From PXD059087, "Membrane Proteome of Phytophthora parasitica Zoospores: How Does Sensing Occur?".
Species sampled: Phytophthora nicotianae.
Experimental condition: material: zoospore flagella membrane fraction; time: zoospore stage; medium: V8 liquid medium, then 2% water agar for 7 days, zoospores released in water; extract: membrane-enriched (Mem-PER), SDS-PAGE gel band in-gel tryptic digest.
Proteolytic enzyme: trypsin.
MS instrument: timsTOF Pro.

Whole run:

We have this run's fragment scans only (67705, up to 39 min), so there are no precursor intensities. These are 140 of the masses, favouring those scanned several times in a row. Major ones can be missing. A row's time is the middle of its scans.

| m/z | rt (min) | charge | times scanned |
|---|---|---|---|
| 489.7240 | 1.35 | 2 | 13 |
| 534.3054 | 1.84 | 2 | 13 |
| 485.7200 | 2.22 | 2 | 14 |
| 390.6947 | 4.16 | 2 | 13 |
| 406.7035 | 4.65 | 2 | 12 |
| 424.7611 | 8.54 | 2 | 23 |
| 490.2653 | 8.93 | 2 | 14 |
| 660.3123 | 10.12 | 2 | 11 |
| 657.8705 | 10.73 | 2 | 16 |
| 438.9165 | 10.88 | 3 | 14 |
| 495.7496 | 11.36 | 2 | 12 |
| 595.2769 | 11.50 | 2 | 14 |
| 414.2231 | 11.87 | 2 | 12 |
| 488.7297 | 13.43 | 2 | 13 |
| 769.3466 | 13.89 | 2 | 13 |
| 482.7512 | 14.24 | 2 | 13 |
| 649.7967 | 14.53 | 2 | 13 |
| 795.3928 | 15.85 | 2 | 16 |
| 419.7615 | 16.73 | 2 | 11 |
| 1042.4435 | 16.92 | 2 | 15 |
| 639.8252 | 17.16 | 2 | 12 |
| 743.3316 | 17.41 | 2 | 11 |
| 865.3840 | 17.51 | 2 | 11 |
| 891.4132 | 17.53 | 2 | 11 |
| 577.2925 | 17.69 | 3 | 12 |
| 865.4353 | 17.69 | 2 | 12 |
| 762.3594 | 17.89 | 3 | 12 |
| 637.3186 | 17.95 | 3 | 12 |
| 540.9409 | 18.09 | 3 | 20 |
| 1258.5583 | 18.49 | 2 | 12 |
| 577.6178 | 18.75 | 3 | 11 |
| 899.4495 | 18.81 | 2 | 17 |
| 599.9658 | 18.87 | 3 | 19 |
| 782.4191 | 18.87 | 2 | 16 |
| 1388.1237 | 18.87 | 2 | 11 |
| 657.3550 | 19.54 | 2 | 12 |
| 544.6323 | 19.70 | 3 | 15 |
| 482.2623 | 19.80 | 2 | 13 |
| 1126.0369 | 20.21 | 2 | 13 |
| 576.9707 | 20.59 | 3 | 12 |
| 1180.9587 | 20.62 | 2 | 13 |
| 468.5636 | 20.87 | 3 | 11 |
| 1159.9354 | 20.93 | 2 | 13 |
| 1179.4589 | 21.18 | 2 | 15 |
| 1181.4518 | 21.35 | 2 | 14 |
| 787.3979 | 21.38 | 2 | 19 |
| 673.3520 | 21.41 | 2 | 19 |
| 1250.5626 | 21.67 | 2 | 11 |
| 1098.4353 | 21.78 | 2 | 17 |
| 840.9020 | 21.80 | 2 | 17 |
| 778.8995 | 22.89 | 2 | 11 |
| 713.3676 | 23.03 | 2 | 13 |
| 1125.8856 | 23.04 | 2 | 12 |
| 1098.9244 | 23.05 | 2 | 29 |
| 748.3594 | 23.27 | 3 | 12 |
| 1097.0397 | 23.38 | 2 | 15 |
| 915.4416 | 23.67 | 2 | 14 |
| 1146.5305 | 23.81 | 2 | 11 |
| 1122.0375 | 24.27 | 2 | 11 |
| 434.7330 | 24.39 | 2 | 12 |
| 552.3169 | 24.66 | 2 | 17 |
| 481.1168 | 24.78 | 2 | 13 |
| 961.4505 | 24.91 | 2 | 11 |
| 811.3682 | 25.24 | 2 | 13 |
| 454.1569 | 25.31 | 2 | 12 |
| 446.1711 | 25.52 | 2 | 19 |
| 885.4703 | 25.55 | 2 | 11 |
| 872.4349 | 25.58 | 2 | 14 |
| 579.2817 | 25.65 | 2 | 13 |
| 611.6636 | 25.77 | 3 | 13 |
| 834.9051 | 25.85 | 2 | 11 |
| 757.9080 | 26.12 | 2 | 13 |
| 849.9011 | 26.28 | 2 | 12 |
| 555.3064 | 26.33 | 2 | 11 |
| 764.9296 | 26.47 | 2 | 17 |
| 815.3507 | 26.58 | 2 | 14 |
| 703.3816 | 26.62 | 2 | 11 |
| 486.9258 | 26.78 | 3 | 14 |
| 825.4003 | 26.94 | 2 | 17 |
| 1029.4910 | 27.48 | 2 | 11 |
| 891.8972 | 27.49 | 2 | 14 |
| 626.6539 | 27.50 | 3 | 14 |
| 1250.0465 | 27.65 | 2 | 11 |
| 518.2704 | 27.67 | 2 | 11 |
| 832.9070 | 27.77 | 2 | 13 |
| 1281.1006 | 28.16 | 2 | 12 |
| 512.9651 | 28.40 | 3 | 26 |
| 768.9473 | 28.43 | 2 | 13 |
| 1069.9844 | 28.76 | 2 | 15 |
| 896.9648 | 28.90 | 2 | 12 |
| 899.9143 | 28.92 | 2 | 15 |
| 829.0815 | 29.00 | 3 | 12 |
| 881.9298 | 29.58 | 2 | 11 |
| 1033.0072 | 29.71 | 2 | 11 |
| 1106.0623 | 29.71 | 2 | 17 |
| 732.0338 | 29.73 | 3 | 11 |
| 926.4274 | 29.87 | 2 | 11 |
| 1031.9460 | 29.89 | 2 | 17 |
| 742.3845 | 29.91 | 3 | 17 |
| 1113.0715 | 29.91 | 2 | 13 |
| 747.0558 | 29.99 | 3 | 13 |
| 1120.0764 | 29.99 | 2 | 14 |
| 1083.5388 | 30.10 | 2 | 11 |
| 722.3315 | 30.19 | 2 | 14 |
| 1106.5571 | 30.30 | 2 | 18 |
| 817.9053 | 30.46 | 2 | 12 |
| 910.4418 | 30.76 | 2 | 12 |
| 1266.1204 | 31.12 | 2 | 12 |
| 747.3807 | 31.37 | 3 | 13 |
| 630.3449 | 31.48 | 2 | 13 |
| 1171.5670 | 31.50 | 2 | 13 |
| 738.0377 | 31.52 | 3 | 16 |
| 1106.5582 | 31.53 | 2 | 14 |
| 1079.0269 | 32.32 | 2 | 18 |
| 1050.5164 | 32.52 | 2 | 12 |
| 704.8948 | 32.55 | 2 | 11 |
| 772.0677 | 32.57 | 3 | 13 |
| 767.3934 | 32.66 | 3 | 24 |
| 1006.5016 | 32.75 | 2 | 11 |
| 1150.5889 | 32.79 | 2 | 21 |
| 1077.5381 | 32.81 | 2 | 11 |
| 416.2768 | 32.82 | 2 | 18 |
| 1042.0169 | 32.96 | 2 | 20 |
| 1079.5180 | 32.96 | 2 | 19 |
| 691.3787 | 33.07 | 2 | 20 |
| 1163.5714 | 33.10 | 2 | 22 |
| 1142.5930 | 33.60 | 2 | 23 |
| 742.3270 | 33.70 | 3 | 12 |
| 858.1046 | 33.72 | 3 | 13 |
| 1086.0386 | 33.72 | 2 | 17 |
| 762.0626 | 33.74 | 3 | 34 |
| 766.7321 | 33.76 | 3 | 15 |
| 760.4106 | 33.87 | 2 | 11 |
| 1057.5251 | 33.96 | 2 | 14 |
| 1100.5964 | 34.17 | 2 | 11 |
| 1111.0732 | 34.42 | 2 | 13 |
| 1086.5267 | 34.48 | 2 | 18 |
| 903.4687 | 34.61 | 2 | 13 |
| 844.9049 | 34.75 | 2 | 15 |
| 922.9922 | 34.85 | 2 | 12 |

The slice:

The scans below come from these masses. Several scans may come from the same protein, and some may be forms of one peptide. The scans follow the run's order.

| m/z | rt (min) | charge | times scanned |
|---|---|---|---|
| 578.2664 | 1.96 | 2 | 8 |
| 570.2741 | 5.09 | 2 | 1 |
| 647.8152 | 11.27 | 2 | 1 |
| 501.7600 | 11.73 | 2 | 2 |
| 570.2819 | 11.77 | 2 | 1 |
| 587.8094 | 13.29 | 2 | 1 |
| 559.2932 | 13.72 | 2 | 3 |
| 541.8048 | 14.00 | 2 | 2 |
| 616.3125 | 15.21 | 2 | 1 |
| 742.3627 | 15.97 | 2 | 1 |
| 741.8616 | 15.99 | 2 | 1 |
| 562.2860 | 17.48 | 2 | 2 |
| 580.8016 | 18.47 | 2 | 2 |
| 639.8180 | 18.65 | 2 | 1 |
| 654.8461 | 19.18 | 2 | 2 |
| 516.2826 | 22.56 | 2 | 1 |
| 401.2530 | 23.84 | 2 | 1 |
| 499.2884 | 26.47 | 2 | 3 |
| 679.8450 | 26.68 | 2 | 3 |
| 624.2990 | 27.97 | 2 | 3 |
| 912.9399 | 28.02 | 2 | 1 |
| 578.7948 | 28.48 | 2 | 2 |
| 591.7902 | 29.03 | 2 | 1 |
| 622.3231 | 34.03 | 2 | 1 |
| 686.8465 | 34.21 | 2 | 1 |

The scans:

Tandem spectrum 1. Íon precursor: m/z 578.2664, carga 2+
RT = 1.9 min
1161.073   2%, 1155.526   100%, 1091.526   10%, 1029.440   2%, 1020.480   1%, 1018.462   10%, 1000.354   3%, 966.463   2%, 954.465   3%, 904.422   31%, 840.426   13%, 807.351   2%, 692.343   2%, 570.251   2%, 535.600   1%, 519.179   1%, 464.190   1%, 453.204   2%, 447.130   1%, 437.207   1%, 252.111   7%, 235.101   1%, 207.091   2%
Putative peptide: HNPDM[+15.9949]IQER
P(correct): 0.99
Peak assignments: 1155.526 is p | 904.422 is y(7) | 840.426 is y(7)-CH4SO | 1018.462 is y(8) | 252.111 is b(2) | 954.465 is y(8)-CH4SO | 692.343 is y(5) | 464.190 is b(4)

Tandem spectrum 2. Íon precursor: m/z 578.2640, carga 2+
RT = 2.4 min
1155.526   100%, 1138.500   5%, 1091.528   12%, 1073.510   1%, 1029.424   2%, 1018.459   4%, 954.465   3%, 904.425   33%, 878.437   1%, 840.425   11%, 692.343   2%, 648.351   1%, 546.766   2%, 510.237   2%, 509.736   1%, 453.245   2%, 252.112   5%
The same precursor as scan 1. Recurring here: scan 1's b(2), y(5), y(7) and y(8).
Putative peptide: HNPDM[+15.9949]IQER
P(correct): 0.90
Peak assignments: 1155.526 is p | 904.425 is y(7) | 840.425 is y(7)-CH4SO | 252.112 is b(2) | 1018.459 is y(8) | 954.465 is y(8)-CH4SO | 692.343 is y(5) | 509.736 is y(8)(2+)

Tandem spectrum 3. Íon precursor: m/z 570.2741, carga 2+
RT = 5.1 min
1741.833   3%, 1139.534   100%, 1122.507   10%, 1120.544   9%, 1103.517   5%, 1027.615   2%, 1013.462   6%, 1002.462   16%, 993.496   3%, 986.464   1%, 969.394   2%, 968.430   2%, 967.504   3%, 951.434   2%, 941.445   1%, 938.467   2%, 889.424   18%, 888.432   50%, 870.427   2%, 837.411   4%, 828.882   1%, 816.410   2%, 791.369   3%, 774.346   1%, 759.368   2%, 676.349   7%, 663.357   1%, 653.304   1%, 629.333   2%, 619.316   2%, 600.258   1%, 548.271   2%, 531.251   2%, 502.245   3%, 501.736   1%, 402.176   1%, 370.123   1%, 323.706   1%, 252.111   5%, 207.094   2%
Compared with scan 2, the neutral mass is about 15.98 Da lighter. Recurring here: that scan's b(2). Shifted by that mass, divided by the ion's charge: scan 2's y(5) to 676.349, y(7) to 888.432, y(8) to 1002.462, y(8)(2+) to 501.736.
Putative peptide: HNPDMIQER
P(correct): 0.90
Peak assignments: 1139.534 is p | 888.432 is y(7) | 1002.462 is y(8) | 676.349 is y(5) | 252.111 is b(2) | 791.369 is y(6) | 870.427 is y(7)-H2O | 774.346 is y(6)-NH3 | 501.736 is y(8)(2+)

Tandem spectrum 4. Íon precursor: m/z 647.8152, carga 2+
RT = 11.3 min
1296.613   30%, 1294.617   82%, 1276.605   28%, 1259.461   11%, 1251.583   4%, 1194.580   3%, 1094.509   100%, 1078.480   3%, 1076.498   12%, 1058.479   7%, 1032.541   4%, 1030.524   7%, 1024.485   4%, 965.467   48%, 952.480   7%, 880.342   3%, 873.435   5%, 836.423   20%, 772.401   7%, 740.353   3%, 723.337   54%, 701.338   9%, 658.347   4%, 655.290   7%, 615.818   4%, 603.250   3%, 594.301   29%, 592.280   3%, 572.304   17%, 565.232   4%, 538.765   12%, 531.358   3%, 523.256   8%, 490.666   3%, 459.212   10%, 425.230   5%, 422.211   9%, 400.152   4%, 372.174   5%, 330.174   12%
Putative peptide: TVEEIEATM[+15.9949]QK
P(correct): 0.99
Peak assignments: 1094.509 is y(9) | 723.337 is y(6) | 965.467 is y(8) | 594.301 is y(5) | 836.423 is y(7) | 572.304 is b(5) | 330.174 is b(3) | 1076.498 is y(9)-H2O | 459.212 is b(4) | 701.338 is b(6) | 422.211 is y(3) | 523.256 is y(4) | 873.435 is b(8) | 615.818 is p-CH4SO(2+)

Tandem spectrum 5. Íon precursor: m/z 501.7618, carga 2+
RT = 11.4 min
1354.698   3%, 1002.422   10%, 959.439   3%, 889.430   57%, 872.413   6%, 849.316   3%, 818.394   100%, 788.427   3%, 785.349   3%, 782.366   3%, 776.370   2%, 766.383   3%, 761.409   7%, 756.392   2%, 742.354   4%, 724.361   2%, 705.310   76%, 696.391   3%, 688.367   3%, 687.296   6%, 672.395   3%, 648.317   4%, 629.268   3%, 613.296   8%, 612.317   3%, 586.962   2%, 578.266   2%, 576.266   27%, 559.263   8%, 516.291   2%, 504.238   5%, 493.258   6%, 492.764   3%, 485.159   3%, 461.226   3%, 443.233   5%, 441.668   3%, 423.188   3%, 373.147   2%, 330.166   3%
Putative peptide: LALEDEQGK
P(correct): 0.99
Peak assignments: 818.394 is y(7) | 705.310 is y(6) | 889.430 is y(8) | 576.266 is y(5) | 687.296 is y(6)-H2O | 872.413 is y(8)-NH3 | 443.233 is y(4)-H2O | 782.366 is b(7)-NH3

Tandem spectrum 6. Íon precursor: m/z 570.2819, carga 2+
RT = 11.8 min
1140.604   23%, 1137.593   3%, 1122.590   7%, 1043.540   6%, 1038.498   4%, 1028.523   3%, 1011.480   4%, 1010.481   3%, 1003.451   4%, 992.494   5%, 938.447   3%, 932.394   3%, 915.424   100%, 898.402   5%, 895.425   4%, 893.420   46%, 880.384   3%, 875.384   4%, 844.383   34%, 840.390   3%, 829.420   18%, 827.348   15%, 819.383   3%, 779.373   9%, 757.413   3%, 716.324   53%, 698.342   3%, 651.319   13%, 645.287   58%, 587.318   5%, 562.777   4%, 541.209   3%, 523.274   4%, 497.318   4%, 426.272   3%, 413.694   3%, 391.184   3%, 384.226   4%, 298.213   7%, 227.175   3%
Putative peptide: FVNQEM[+15.9949]LSR
P(correct): 0.98
Peak assignments: 893.420 is y(7) | 829.420 is y(7)-CH4SO | 651.319 is y(5) | 779.373 is y(6) | 587.318 is y(5)-CH4SO | 992.494 is y(8)

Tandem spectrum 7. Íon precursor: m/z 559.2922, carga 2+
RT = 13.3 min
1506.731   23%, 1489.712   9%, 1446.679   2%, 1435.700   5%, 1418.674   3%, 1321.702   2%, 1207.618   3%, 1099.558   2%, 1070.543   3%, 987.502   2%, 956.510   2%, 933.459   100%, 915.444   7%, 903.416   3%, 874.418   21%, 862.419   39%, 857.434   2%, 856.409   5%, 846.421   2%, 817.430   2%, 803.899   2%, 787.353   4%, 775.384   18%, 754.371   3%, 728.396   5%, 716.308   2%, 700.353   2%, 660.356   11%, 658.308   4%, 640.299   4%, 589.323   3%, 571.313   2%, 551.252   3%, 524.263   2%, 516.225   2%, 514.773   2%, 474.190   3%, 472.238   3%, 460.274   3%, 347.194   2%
Putative peptide: AIASDAELAEK
P(correct): 0.99
Peak assignments: 933.459 is y(9) | 862.419 is y(8) | 775.384 is y(7) | 660.356 is y(6) | 915.444 is y(9)-H2O | 640.299 is b(7)-H2O | 658.308 is b(7) | 589.323 is y(5) | 460.274 is y(4) | 571.313 is y(5)-H2O | 514.773 is y(10)-H2O(2+) | 347.194 is y(3)

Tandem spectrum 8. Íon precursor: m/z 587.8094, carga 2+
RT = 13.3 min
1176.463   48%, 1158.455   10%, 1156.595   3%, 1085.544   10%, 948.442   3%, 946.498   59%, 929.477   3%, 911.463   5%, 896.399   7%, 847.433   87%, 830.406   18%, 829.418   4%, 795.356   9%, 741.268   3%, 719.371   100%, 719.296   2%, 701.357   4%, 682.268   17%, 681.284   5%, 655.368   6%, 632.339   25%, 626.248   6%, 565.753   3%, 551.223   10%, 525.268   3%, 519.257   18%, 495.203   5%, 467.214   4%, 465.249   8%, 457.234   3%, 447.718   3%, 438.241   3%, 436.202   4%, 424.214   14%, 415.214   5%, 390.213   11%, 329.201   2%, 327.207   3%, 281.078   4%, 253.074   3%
Putative peptide: EVVQSLEQSR
P(correct): 0.99
Peak assignments: 719.371 is y(6) | 847.433 is y(7) | 946.498 is y(8) | 632.339 is y(5) | 519.257 is y(4) | 830.406 is y(7)-NH3 | 424.214 is y(7)(2+) | 390.213 is y(3) | 415.214 is y(7)-H2O(2+) | 701.357 is y(6)-H2O | 829.418 is y(7)-H2O | 929.477 is y(8)-NH3 | 438.241 is b(4)-H2O | 327.207 is internal VVQ | 525.268 is b(5)-H2O

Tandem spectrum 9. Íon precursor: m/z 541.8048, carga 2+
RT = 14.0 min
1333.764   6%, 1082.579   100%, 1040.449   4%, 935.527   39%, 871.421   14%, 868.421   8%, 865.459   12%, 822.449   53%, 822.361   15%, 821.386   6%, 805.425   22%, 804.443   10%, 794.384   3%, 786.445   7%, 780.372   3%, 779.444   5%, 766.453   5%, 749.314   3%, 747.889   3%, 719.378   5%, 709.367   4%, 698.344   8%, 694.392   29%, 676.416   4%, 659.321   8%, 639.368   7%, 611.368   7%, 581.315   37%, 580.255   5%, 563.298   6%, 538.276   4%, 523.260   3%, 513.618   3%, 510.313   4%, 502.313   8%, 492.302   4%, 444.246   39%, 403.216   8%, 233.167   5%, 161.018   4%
Putative peptide: FLQIHPEAK
P(correct): 0.99
Peak assignments: 822.449 is y(7) | 935.527 is y(8) | 444.246 is y(4) | 581.315 is y(5) | 694.392 is y(6) | 805.425 is y(7)-NH3 | 865.459 is b(7) | 804.443 is y(7)-H2O | 403.216 is y(7)-NH3(2+) | 611.368 is a(5) | 639.368 is b(5) | 563.298 is y(5)-H2O | 233.167 is a(2) | 719.378 is b(6)-NH3

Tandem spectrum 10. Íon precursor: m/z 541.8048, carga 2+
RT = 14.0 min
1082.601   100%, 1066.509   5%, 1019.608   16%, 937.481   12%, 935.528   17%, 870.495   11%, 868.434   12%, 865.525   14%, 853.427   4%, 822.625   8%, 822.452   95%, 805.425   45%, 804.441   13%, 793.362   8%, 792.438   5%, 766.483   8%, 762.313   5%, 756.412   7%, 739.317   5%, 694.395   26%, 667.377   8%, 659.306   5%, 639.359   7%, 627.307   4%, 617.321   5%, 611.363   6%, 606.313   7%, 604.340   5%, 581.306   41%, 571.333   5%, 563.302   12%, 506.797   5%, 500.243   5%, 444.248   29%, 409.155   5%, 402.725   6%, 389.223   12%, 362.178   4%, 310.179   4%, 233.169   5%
The same precursor as scan 9 and at about the same time. Recurring here: scan 9's b(5), y(4), y(5), y(6), y(7) and y(8).
Putative peptide: FLQIHPEAK
P(correct): 0.99
Peak assignments: 1082.601 is p | 822.452 is y(7) | 805.425 is y(7)-NH3 | 581.306 is y(5) | 444.248 is y(4) | 694.395 is y(6) | 935.528 is y(8) | 804.441 is y(7)-H2O | 389.223 is b(3) | 563.302 is y(5)-H2O | 639.359 is b(5) | 402.725 is y(7)-H2O(2+) | 233.169 is a(2)

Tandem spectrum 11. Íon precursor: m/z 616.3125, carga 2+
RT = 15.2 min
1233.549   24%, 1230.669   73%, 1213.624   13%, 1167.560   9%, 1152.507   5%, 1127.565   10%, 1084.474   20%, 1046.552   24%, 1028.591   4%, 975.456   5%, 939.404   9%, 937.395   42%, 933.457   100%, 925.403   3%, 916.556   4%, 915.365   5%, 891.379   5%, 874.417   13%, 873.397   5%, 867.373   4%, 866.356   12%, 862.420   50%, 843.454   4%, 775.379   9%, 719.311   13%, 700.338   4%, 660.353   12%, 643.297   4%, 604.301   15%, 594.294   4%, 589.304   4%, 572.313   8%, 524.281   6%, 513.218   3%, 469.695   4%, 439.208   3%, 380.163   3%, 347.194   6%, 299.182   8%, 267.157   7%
Relative to scan 7, the neutral mass is about 114.04 Da heavier. Recurring here: that scan's y(3), y(6), y(7), y(8) and y(9).
Putative peptide: NAIASDAELAEK
P(correct): 0.99
Peak assignments: 933.457 is y(9) | 862.420 is y(8) | 1046.552 is y(10) | 660.353 is y(6) | 775.379 is y(7) | 347.194 is y(3) | 643.297 is b(7)

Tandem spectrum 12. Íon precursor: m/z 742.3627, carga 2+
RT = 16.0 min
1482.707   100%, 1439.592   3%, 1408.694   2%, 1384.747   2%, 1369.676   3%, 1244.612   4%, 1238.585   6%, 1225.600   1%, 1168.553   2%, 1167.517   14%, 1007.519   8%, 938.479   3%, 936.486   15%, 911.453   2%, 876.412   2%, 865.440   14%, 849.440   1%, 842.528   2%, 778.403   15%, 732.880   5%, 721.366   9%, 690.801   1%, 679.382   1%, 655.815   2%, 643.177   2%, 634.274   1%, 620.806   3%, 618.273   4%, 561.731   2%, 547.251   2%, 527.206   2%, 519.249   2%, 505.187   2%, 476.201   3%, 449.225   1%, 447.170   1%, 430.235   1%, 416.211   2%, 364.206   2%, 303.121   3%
Putative peptide: LMAC[+57.0215]AASGSSALSTR at M+1
P(correct): 0.90
Peak assignments: 1482.707 is p | 936.486 is y(10) | 778.403 is y(8) | 865.440 is y(9) | 1007.519 is y(11) | 1238.585 is y(13) | 618.273 is b(6) | 476.201 is b(4)

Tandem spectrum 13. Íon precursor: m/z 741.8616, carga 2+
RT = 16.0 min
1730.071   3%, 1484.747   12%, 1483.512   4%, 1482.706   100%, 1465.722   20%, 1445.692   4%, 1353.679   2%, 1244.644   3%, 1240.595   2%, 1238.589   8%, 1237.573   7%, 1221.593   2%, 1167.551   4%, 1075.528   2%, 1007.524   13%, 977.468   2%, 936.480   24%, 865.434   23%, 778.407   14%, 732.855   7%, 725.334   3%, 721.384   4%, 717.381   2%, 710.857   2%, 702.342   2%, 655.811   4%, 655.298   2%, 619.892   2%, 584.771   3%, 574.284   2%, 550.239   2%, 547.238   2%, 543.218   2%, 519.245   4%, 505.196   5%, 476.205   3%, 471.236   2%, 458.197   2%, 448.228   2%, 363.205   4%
Putative peptide: LMAC[+57.0215]AASGSSALSTR
P(correct): 0.99
Peak assignments: 1482.706 is p | 936.480 is y(10) | 865.434 is y(9) | 778.407 is y(8) | 1007.524 is y(11) | 1238.589 is y(13) | 732.855 is p-H2O(2+) | 721.384 is y(7) | 519.245 is a(5) | 363.205 is y(3) | 1167.551 is y(12) | 476.205 is b(4) | 547.238 is b(5) | 458.197 is b(4)-H2O

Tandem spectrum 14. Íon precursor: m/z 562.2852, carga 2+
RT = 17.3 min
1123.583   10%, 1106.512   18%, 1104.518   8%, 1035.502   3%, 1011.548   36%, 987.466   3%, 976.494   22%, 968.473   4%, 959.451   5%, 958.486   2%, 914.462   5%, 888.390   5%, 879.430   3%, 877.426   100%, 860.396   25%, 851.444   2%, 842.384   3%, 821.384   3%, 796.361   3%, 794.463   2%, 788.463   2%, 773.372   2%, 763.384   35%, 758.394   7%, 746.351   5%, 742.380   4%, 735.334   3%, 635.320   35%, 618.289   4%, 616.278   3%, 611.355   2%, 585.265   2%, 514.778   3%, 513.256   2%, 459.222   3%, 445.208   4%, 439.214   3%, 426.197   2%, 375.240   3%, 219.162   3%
Relative to scan 6, this peptide measures about 15.99 Da lighter. Moved by the same mass: scan 6's y(5) to 635.320, y(6) to 763.384, y(7) to 877.426, y(8) to 976.494.
Putative peptide: FVNQEMLSR
P(correct): 0.99
Peak assignments: 877.426 is y(7) | 763.384 is y(6) | 635.320 is y(5) | 860.396 is y(7)-NH3 | 976.494 is y(8) | 746.351 is y(6)-NH3 | 959.451 is y(8)-NH3 | 618.289 is b(5) | 375.240 is y(3) | 439.214 is y(7)(2+) | 958.486 is y(8)-H2O

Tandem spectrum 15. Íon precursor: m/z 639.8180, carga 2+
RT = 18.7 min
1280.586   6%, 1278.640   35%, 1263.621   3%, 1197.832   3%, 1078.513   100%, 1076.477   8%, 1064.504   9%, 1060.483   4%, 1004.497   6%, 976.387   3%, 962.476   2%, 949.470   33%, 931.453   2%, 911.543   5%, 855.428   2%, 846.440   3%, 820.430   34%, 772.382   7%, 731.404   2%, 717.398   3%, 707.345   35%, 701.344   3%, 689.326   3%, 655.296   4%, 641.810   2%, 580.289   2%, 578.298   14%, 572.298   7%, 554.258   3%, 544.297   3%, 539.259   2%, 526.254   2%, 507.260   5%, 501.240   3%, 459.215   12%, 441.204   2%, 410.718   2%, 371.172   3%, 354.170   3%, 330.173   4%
Compared with scan 4, the neutral mass is about 15.99 Da lighter. The peaks in common include scan 4's b(3), b(4), b(5) and b(6). Shifted by that mass: scan 4's y(4) to 507.260, y(5) to 578.298, y(6) to 707.345, y(7) to 820.430, y(8) to 949.470.
Putative peptide: TVEEIEATMQK
P(correct): 0.99
Peak assignments: 1078.513 is y(9) | 1278.640 is p | 707.345 is y(6) | 820.430 is y(7) | 949.470 is y(8) | 578.298 is y(5) | 459.215 is b(4) | 572.298 is b(5) | 772.382 is b(7) | 507.260 is y(4) | 1060.483 is y(9)-H2O | 330.173 is b(3) | 354.170 is y(6)(2+) | 701.344 is b(6) | 689.326 is y(6)-H2O | 855.428 is b(8)-H2O | 410.718 is y(7)(2+) | 580.289 is y(10)-H2O(2+) | 441.204 is b(4)-H2O | 931.453 is y(8)-H2O

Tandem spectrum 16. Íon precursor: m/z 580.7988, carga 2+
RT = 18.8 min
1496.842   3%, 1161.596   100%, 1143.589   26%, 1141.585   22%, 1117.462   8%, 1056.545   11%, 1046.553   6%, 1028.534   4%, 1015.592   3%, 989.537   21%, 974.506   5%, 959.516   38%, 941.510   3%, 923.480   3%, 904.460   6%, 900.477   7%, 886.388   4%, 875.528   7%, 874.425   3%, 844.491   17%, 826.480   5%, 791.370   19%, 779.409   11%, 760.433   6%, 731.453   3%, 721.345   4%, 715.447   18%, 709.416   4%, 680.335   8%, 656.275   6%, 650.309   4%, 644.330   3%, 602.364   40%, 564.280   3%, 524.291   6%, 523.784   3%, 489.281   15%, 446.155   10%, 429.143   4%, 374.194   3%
Putative peptide: NSDEILNTVR
P(correct): 0.99
Peak assignments: 602.364 is y(5) | 959.516 is y(8) | 715.447 is y(6) | 844.491 is y(7) | 489.281 is y(4) | 446.155 is b(4) | 1046.553 is y(9) | 826.480 is y(7)-H2O | 1028.534 is y(9)-H2O | 941.510 is y(8)-H2O | 523.784 is y(9)(2+)

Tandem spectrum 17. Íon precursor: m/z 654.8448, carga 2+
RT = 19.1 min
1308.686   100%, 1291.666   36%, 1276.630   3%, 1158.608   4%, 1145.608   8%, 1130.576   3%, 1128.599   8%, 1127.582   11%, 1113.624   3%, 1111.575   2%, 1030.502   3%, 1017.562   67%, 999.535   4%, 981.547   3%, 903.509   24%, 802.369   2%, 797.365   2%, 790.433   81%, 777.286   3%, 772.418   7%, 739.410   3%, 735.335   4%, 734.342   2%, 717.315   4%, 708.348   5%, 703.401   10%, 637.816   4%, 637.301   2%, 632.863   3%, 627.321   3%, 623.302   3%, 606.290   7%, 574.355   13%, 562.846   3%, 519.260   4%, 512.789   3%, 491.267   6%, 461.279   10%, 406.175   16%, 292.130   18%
Putative peptide: YQNISELTVNK
P(correct): 0.99
Peak assignments: 1308.686 is p | 790.433 is y(7) | 1017.562 is y(9) | 903.509 is y(8) | 292.130 is b(2) | 406.175 is b(3) | 574.355 is y(5) | 703.401 is y(6) | 461.279 is y(4) | 1145.608 is y(10) | 1128.599 is y(10)-NH3 | 606.290 is b(5) | 772.418 is y(7)-H2O | 735.335 is b(6) | 519.260 is b(4) | 999.535 is y(9)-H2O | 717.315 is b(6)-H2O

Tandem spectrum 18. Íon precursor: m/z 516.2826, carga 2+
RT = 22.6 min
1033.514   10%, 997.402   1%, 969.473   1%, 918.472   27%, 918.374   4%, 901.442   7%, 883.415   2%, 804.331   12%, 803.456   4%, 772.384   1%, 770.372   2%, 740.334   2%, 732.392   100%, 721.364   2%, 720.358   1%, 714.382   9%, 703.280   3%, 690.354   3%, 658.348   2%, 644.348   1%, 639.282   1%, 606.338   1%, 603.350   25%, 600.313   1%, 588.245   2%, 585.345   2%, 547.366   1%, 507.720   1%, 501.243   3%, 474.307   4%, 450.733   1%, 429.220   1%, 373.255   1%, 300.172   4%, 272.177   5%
Putative peptide: LWEETVVR
P(correct): 0.99
Peak assignments: 732.392 is y(6) | 918.472 is y(7) | 603.350 is y(5) | 714.382 is y(6)-H2O | 901.442 is y(7)-NH3 | 272.177 is a(2) | 300.172 is b(2) | 474.307 is y(4) | 585.345 is y(5)-H2O | 373.255 is y(3) | 429.220 is b(3) | 450.733 is y(7)-H2O(2+)

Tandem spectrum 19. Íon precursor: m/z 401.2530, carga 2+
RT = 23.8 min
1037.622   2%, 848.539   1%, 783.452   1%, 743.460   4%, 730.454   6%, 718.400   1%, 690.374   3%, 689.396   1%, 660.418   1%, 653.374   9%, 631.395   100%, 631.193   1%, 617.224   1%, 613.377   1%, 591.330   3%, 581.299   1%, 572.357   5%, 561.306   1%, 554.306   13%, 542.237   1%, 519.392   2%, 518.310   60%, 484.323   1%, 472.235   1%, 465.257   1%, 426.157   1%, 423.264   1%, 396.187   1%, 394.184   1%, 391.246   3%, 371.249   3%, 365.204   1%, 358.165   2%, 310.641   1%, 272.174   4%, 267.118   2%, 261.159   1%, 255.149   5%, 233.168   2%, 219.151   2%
Putative peptide: AVLFVPR
P(correct): 0.75
Other contenders: something unlisted (prob. 0.25)
Peak assignments: 631.395 is y(5) | 518.310 is y(4) | 730.454 is y(6) | 255.149 is y(2)-NH3 | 272.174 is y(2) | 261.159 is internal LF

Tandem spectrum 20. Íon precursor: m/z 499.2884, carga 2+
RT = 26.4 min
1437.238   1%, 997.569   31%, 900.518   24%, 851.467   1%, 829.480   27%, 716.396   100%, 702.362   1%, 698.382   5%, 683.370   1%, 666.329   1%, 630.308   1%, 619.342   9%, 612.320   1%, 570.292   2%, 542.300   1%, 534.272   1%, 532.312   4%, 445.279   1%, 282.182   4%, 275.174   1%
Putative peptide: PALPSSGLGAK
P(correct): 0.99
Peak assignments: 716.396 is y(8) | 997.569 is p | 829.480 is y(9) | 900.518 is y(10) | 619.342 is y(7) | 698.382 is y(8)-H2O | 282.182 is b(3) | 532.312 is y(6) | 445.279 is y(5) | 851.467 is b(10) | 275.174 is y(3)

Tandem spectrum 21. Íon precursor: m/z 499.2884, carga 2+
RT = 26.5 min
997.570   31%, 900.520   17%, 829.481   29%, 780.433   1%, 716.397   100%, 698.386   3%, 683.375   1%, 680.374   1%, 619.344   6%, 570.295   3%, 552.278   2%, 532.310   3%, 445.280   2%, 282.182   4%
The same precursor as scan 20 and at about the same time. Recurring here: scan 20's b(3), y(5), y(6), y(7), y(8), y(9) and y(10).
Putative peptide: PALPSSGLGAK
P(correct): 0.99
Peak assignments: 716.397 is y(8) | 997.570 is p | 829.481 is y(9) | 900.520 is y(10) | 619.344 is y(7) | 282.182 is b(3) | 698.386 is y(8)-H2O | 532.310 is y(6) | 445.280 is y(5) | 780.433 is b(9)

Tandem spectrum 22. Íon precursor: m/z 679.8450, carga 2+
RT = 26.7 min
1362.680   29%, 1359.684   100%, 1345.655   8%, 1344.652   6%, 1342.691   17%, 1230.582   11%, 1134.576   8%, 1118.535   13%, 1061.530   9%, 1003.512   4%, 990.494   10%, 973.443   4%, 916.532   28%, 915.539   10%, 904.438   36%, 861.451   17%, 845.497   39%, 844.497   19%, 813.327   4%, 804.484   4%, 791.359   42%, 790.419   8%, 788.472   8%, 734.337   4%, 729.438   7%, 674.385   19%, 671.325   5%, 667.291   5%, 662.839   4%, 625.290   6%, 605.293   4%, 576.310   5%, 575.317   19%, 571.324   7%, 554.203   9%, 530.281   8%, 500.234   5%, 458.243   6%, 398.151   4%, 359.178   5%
Putative peptide: EPGC[+57.0215]AGLVDLATR
P(correct): 0.90
Peak assignments: 674.385 is y(6) | 575.317 is y(5) | 844.497 is y(8) | 915.539 is y(9) | 554.203 is b(6)-H2O | 667.291 is b(7)-H2O | 671.325 is p-NH3(2+)

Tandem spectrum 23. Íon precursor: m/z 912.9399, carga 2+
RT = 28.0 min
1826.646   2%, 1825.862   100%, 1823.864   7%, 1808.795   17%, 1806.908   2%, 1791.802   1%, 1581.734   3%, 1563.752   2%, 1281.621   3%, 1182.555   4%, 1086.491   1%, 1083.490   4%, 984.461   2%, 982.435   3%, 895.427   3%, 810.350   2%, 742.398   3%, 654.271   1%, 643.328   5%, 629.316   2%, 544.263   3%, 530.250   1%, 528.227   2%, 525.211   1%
Putative peptide: IESDVVVTATGVEC[+57.0215]MSK
P(correct): 0.90
Peak assignments: 643.328 is b(6) | 1083.490 is y(10) | 1182.555 is y(11) | 544.263 is b(5) | 982.435 is y(9) | 1281.621 is y(12) | 742.398 is b(7) | 810.350 is y(7) | 525.211 is y(4) | 654.271 is y(5)

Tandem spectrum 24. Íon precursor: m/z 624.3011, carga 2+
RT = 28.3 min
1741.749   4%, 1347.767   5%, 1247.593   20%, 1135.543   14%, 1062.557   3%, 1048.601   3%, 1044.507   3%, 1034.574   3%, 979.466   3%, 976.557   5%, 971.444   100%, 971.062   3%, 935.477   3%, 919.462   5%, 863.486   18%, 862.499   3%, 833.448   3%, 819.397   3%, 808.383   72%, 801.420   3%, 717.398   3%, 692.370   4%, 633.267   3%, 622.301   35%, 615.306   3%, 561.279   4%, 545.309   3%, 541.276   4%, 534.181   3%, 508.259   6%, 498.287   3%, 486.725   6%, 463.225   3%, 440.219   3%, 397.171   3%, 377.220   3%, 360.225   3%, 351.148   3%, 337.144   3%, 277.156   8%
Putative peptide: LYYWNMTTR
P(correct): 0.99
Peak assignments: 971.444 is y(7) | 808.383 is y(6) | 622.301 is y(5) | 1247.593 is p | 277.156 is b(2) | 508.259 is y(4) | 377.220 is y(3) | 440.219 is b(3)

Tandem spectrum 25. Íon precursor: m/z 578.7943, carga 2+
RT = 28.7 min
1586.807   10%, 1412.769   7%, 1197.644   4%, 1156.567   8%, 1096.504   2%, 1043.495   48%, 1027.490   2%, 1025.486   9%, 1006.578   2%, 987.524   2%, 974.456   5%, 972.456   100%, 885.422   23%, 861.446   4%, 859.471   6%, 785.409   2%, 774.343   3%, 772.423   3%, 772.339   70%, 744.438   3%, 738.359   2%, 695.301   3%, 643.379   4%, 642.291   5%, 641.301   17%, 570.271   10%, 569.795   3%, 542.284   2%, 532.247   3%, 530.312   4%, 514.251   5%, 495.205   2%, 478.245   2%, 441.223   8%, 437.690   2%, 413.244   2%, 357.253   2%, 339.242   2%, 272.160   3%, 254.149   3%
Putative peptide: IASIMAEYMK
P(correct): 0.99
Peak assignments: 972.456 is y(8) | 772.339 is y(6) | 1043.495 is y(9) | 885.422 is y(7) | 641.301 is y(5) | 1025.486 is y(9)-H2O | 441.223 is y(3) | 569.795 is p-H2O(2+) | 254.149 is b(3)-H2O | 272.160 is b(3)

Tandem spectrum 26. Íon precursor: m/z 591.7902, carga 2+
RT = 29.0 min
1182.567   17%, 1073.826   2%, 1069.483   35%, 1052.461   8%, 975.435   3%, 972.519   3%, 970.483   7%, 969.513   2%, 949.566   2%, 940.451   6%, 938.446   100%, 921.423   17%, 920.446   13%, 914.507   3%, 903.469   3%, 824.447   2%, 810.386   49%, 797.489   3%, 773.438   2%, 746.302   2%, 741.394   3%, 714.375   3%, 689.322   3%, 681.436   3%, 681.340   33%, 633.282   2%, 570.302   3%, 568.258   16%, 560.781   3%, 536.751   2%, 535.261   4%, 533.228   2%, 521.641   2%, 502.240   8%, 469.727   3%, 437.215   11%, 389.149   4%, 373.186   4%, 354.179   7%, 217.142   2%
Putative peptide: IMQELMFDR
P(correct): 0.99
Peak assignments: 938.446 is y(7) | 810.386 is y(6) | 1069.483 is y(8) | 681.340 is y(5) | 921.423 is y(7)-NH3 | 1182.567 is p | 568.258 is y(4) | 920.446 is y(7)-H2O | 437.215 is y(3) | 502.240 is b(4) | 1052.461 is y(8)-NH3 | 389.149 is internal MQE | 373.186 is b(3) | 469.727 is y(7)(2+) | 217.142 is a(2)

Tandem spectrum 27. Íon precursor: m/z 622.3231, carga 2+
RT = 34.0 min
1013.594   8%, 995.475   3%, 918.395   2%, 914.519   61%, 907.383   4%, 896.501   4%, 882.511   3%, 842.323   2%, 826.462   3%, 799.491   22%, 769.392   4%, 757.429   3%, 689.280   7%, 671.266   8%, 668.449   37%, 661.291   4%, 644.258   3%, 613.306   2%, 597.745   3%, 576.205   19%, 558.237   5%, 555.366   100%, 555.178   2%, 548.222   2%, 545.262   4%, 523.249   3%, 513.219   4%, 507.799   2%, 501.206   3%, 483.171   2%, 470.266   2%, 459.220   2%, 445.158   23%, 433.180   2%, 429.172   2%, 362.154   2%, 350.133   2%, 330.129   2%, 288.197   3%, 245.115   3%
Putative peptide: DDVDMLPVALR
P(correct): 0.99
Peak assignments: 555.366 is y(5) | 914.519 is y(8) | 668.449 is y(6) | 445.158 is b(4) | 799.491 is y(7) | 576.205 is b(5) | 671.266 is b(6)-H2O | 1013.594 is y(9) | 689.280 is b(6) | 661.291 is a(6) | 896.501 is y(8)-H2O | 330.129 is b(3)

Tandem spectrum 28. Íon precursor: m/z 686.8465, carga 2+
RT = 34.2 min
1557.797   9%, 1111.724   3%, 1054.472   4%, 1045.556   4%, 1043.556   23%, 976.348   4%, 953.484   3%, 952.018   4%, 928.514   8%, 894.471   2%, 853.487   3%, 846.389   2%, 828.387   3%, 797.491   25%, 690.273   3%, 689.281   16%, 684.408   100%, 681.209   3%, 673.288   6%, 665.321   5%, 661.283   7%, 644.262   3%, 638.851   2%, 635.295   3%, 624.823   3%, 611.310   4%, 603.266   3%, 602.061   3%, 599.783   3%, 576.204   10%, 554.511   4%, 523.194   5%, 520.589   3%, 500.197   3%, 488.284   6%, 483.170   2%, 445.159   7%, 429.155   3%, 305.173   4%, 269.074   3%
Against scan 27, the neutral mass is about 129.05 Da heavier. Recurring here: that scan's b(4), b(5) and b(6). Moved by the same mass: that scan's y(5) to 684.408 (y(6) here), y(6) to 797.491 (y(7) here), y(8) to 1043.556 (y(9) here).
Putative peptide: DDVDMLPVALRE
P(correct): 0.90
Peak assignments: 684.408 is y(6) | 797.491 is y(7) | 1043.556 is y(9) | 689.281 is b(6) | 576.204 is b(5) | 445.159 is b(4) | 488.284 is y(4)

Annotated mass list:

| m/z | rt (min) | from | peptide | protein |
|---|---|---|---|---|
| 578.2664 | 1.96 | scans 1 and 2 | HNPDM[+15.9949]IQER | PX domain-containing protein (W2M056) |
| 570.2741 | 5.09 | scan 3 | HNPDMIQER | PX domain-containing protein (W2M056) |
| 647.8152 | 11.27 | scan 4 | TVEEIEATM[+15.9949]QK | Xaa-Pro dipeptidase (W2NWY9) |
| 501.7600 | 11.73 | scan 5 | LALEDEQGK | WW domain-containing protein (W2G5N5) |
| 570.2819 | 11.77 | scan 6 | FVNQEM[+15.9949]LSR | Xaa-Pro dipeptidase (W2NWY9) |
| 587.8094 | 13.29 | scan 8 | EVVQSLEQSR | Diacylglycerol O-acyltransferase 2 (A0A0W8DA48) |
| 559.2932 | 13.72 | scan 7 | AIASDAELAEK | PX domain-containing protein (W2M056) |
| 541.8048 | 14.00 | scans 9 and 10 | FLQIHPEAK | Xaa-Pro dipeptidase (W2NWY9) |
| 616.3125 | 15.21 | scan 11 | NAIASDAELAEK | PX domain-containing protein (W2M056) |
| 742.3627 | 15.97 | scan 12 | LMAC[+57.0215]AASGSSALSTR at M+1 | Diacylglycerol O-acyltransferase 2 (A0A0W8DA48) |
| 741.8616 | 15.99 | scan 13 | LMAC[+57.0215]AASGSSALSTR | Diacylglycerol O-acyltransferase 2 (A0A0W8DA48) |
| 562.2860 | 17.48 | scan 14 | FVNQEMLSR | Xaa-Pro dipeptidase (W2NWY9) |
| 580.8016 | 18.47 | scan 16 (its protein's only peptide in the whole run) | NSDEILNTVR | phosphopyruvate hydratase (A0A0W8D7I6) (rests on one peptide) |
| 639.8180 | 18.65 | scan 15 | TVEEIEATMQK | Xaa-Pro dipeptidase (W2NWY9) |
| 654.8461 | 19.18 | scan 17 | YQNISELTVNK | WW domain-containing protein (W2G5N5) |
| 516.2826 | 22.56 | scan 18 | LWEETVVR | WW domain-containing protein (W2G5N5) |
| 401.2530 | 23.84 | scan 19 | AVLFVPR (uncertain) | Xaa-Pro dipeptidase (W2NWY9), if the peptide is right |
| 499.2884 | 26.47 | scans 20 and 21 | PALPSSGLGAK | PX domain-containing protein (W2M056) |
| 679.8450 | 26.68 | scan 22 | EPGC[+57.0215]AGLVDLATR | Xaa-Pro dipeptidase (W2NWY9) |
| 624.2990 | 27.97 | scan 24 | LYYWNMTTR | WW domain-containing protein (W2G5N5) |
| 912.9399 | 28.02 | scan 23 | IESDVVVTATGVEC[+57.0215]MSK | Xaa-Pro dipeptidase (W2NWY9) |
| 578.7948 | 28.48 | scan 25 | IASIMAEYMK | WW domain-containing protein (W2G5N5) |
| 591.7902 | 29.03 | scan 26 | IMQELMFDR | WW domain-containing protein (W2G5N5) |
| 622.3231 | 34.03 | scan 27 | DDVDMLPVALR | Diacylglycerol O-acyltransferase 2 (A0A0W8DA48) |
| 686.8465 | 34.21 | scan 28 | DDVDMLPVALRE | Diacylglycerol O-acyltransferase 2 (A0A0W8DA48) |

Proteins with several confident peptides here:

- Scans 1, 2, 3, 7, 11, 20 and 21: 4 peptides of PX domain-containing protein (L917_00637, W2M056). These scans cover residues 171-181, 186-194 and 203-214 of its 222 residues.
- Scans 4, 6, 9, 10, 14, 15, 22 and 23: 5 peptides of Xaa-Pro dipeptidase (L914_03469, W2NWY9). These scans cover residues 100-108, 147-159, 505-513, 522-538 and 542-552 of its 553 residues. Scan 19 may belong here too.
- Scans 5, 17, 18, 24, 25 and 26: 6 peptides of WW domain-containing protein (L915_15674, W2G5N5). These scans cover residues 160-185, 188-198, 244-253 and 315-323 of its 342 residues.
- Scans 8, 12, 13, 27 and 28: 4 peptides of Diacylglycerol O-acyltransferase 2 (AM588_10007510, A0A0W8DA48). These scans cover residues 39-53, 191-200 and 205-216 of its 365 residues.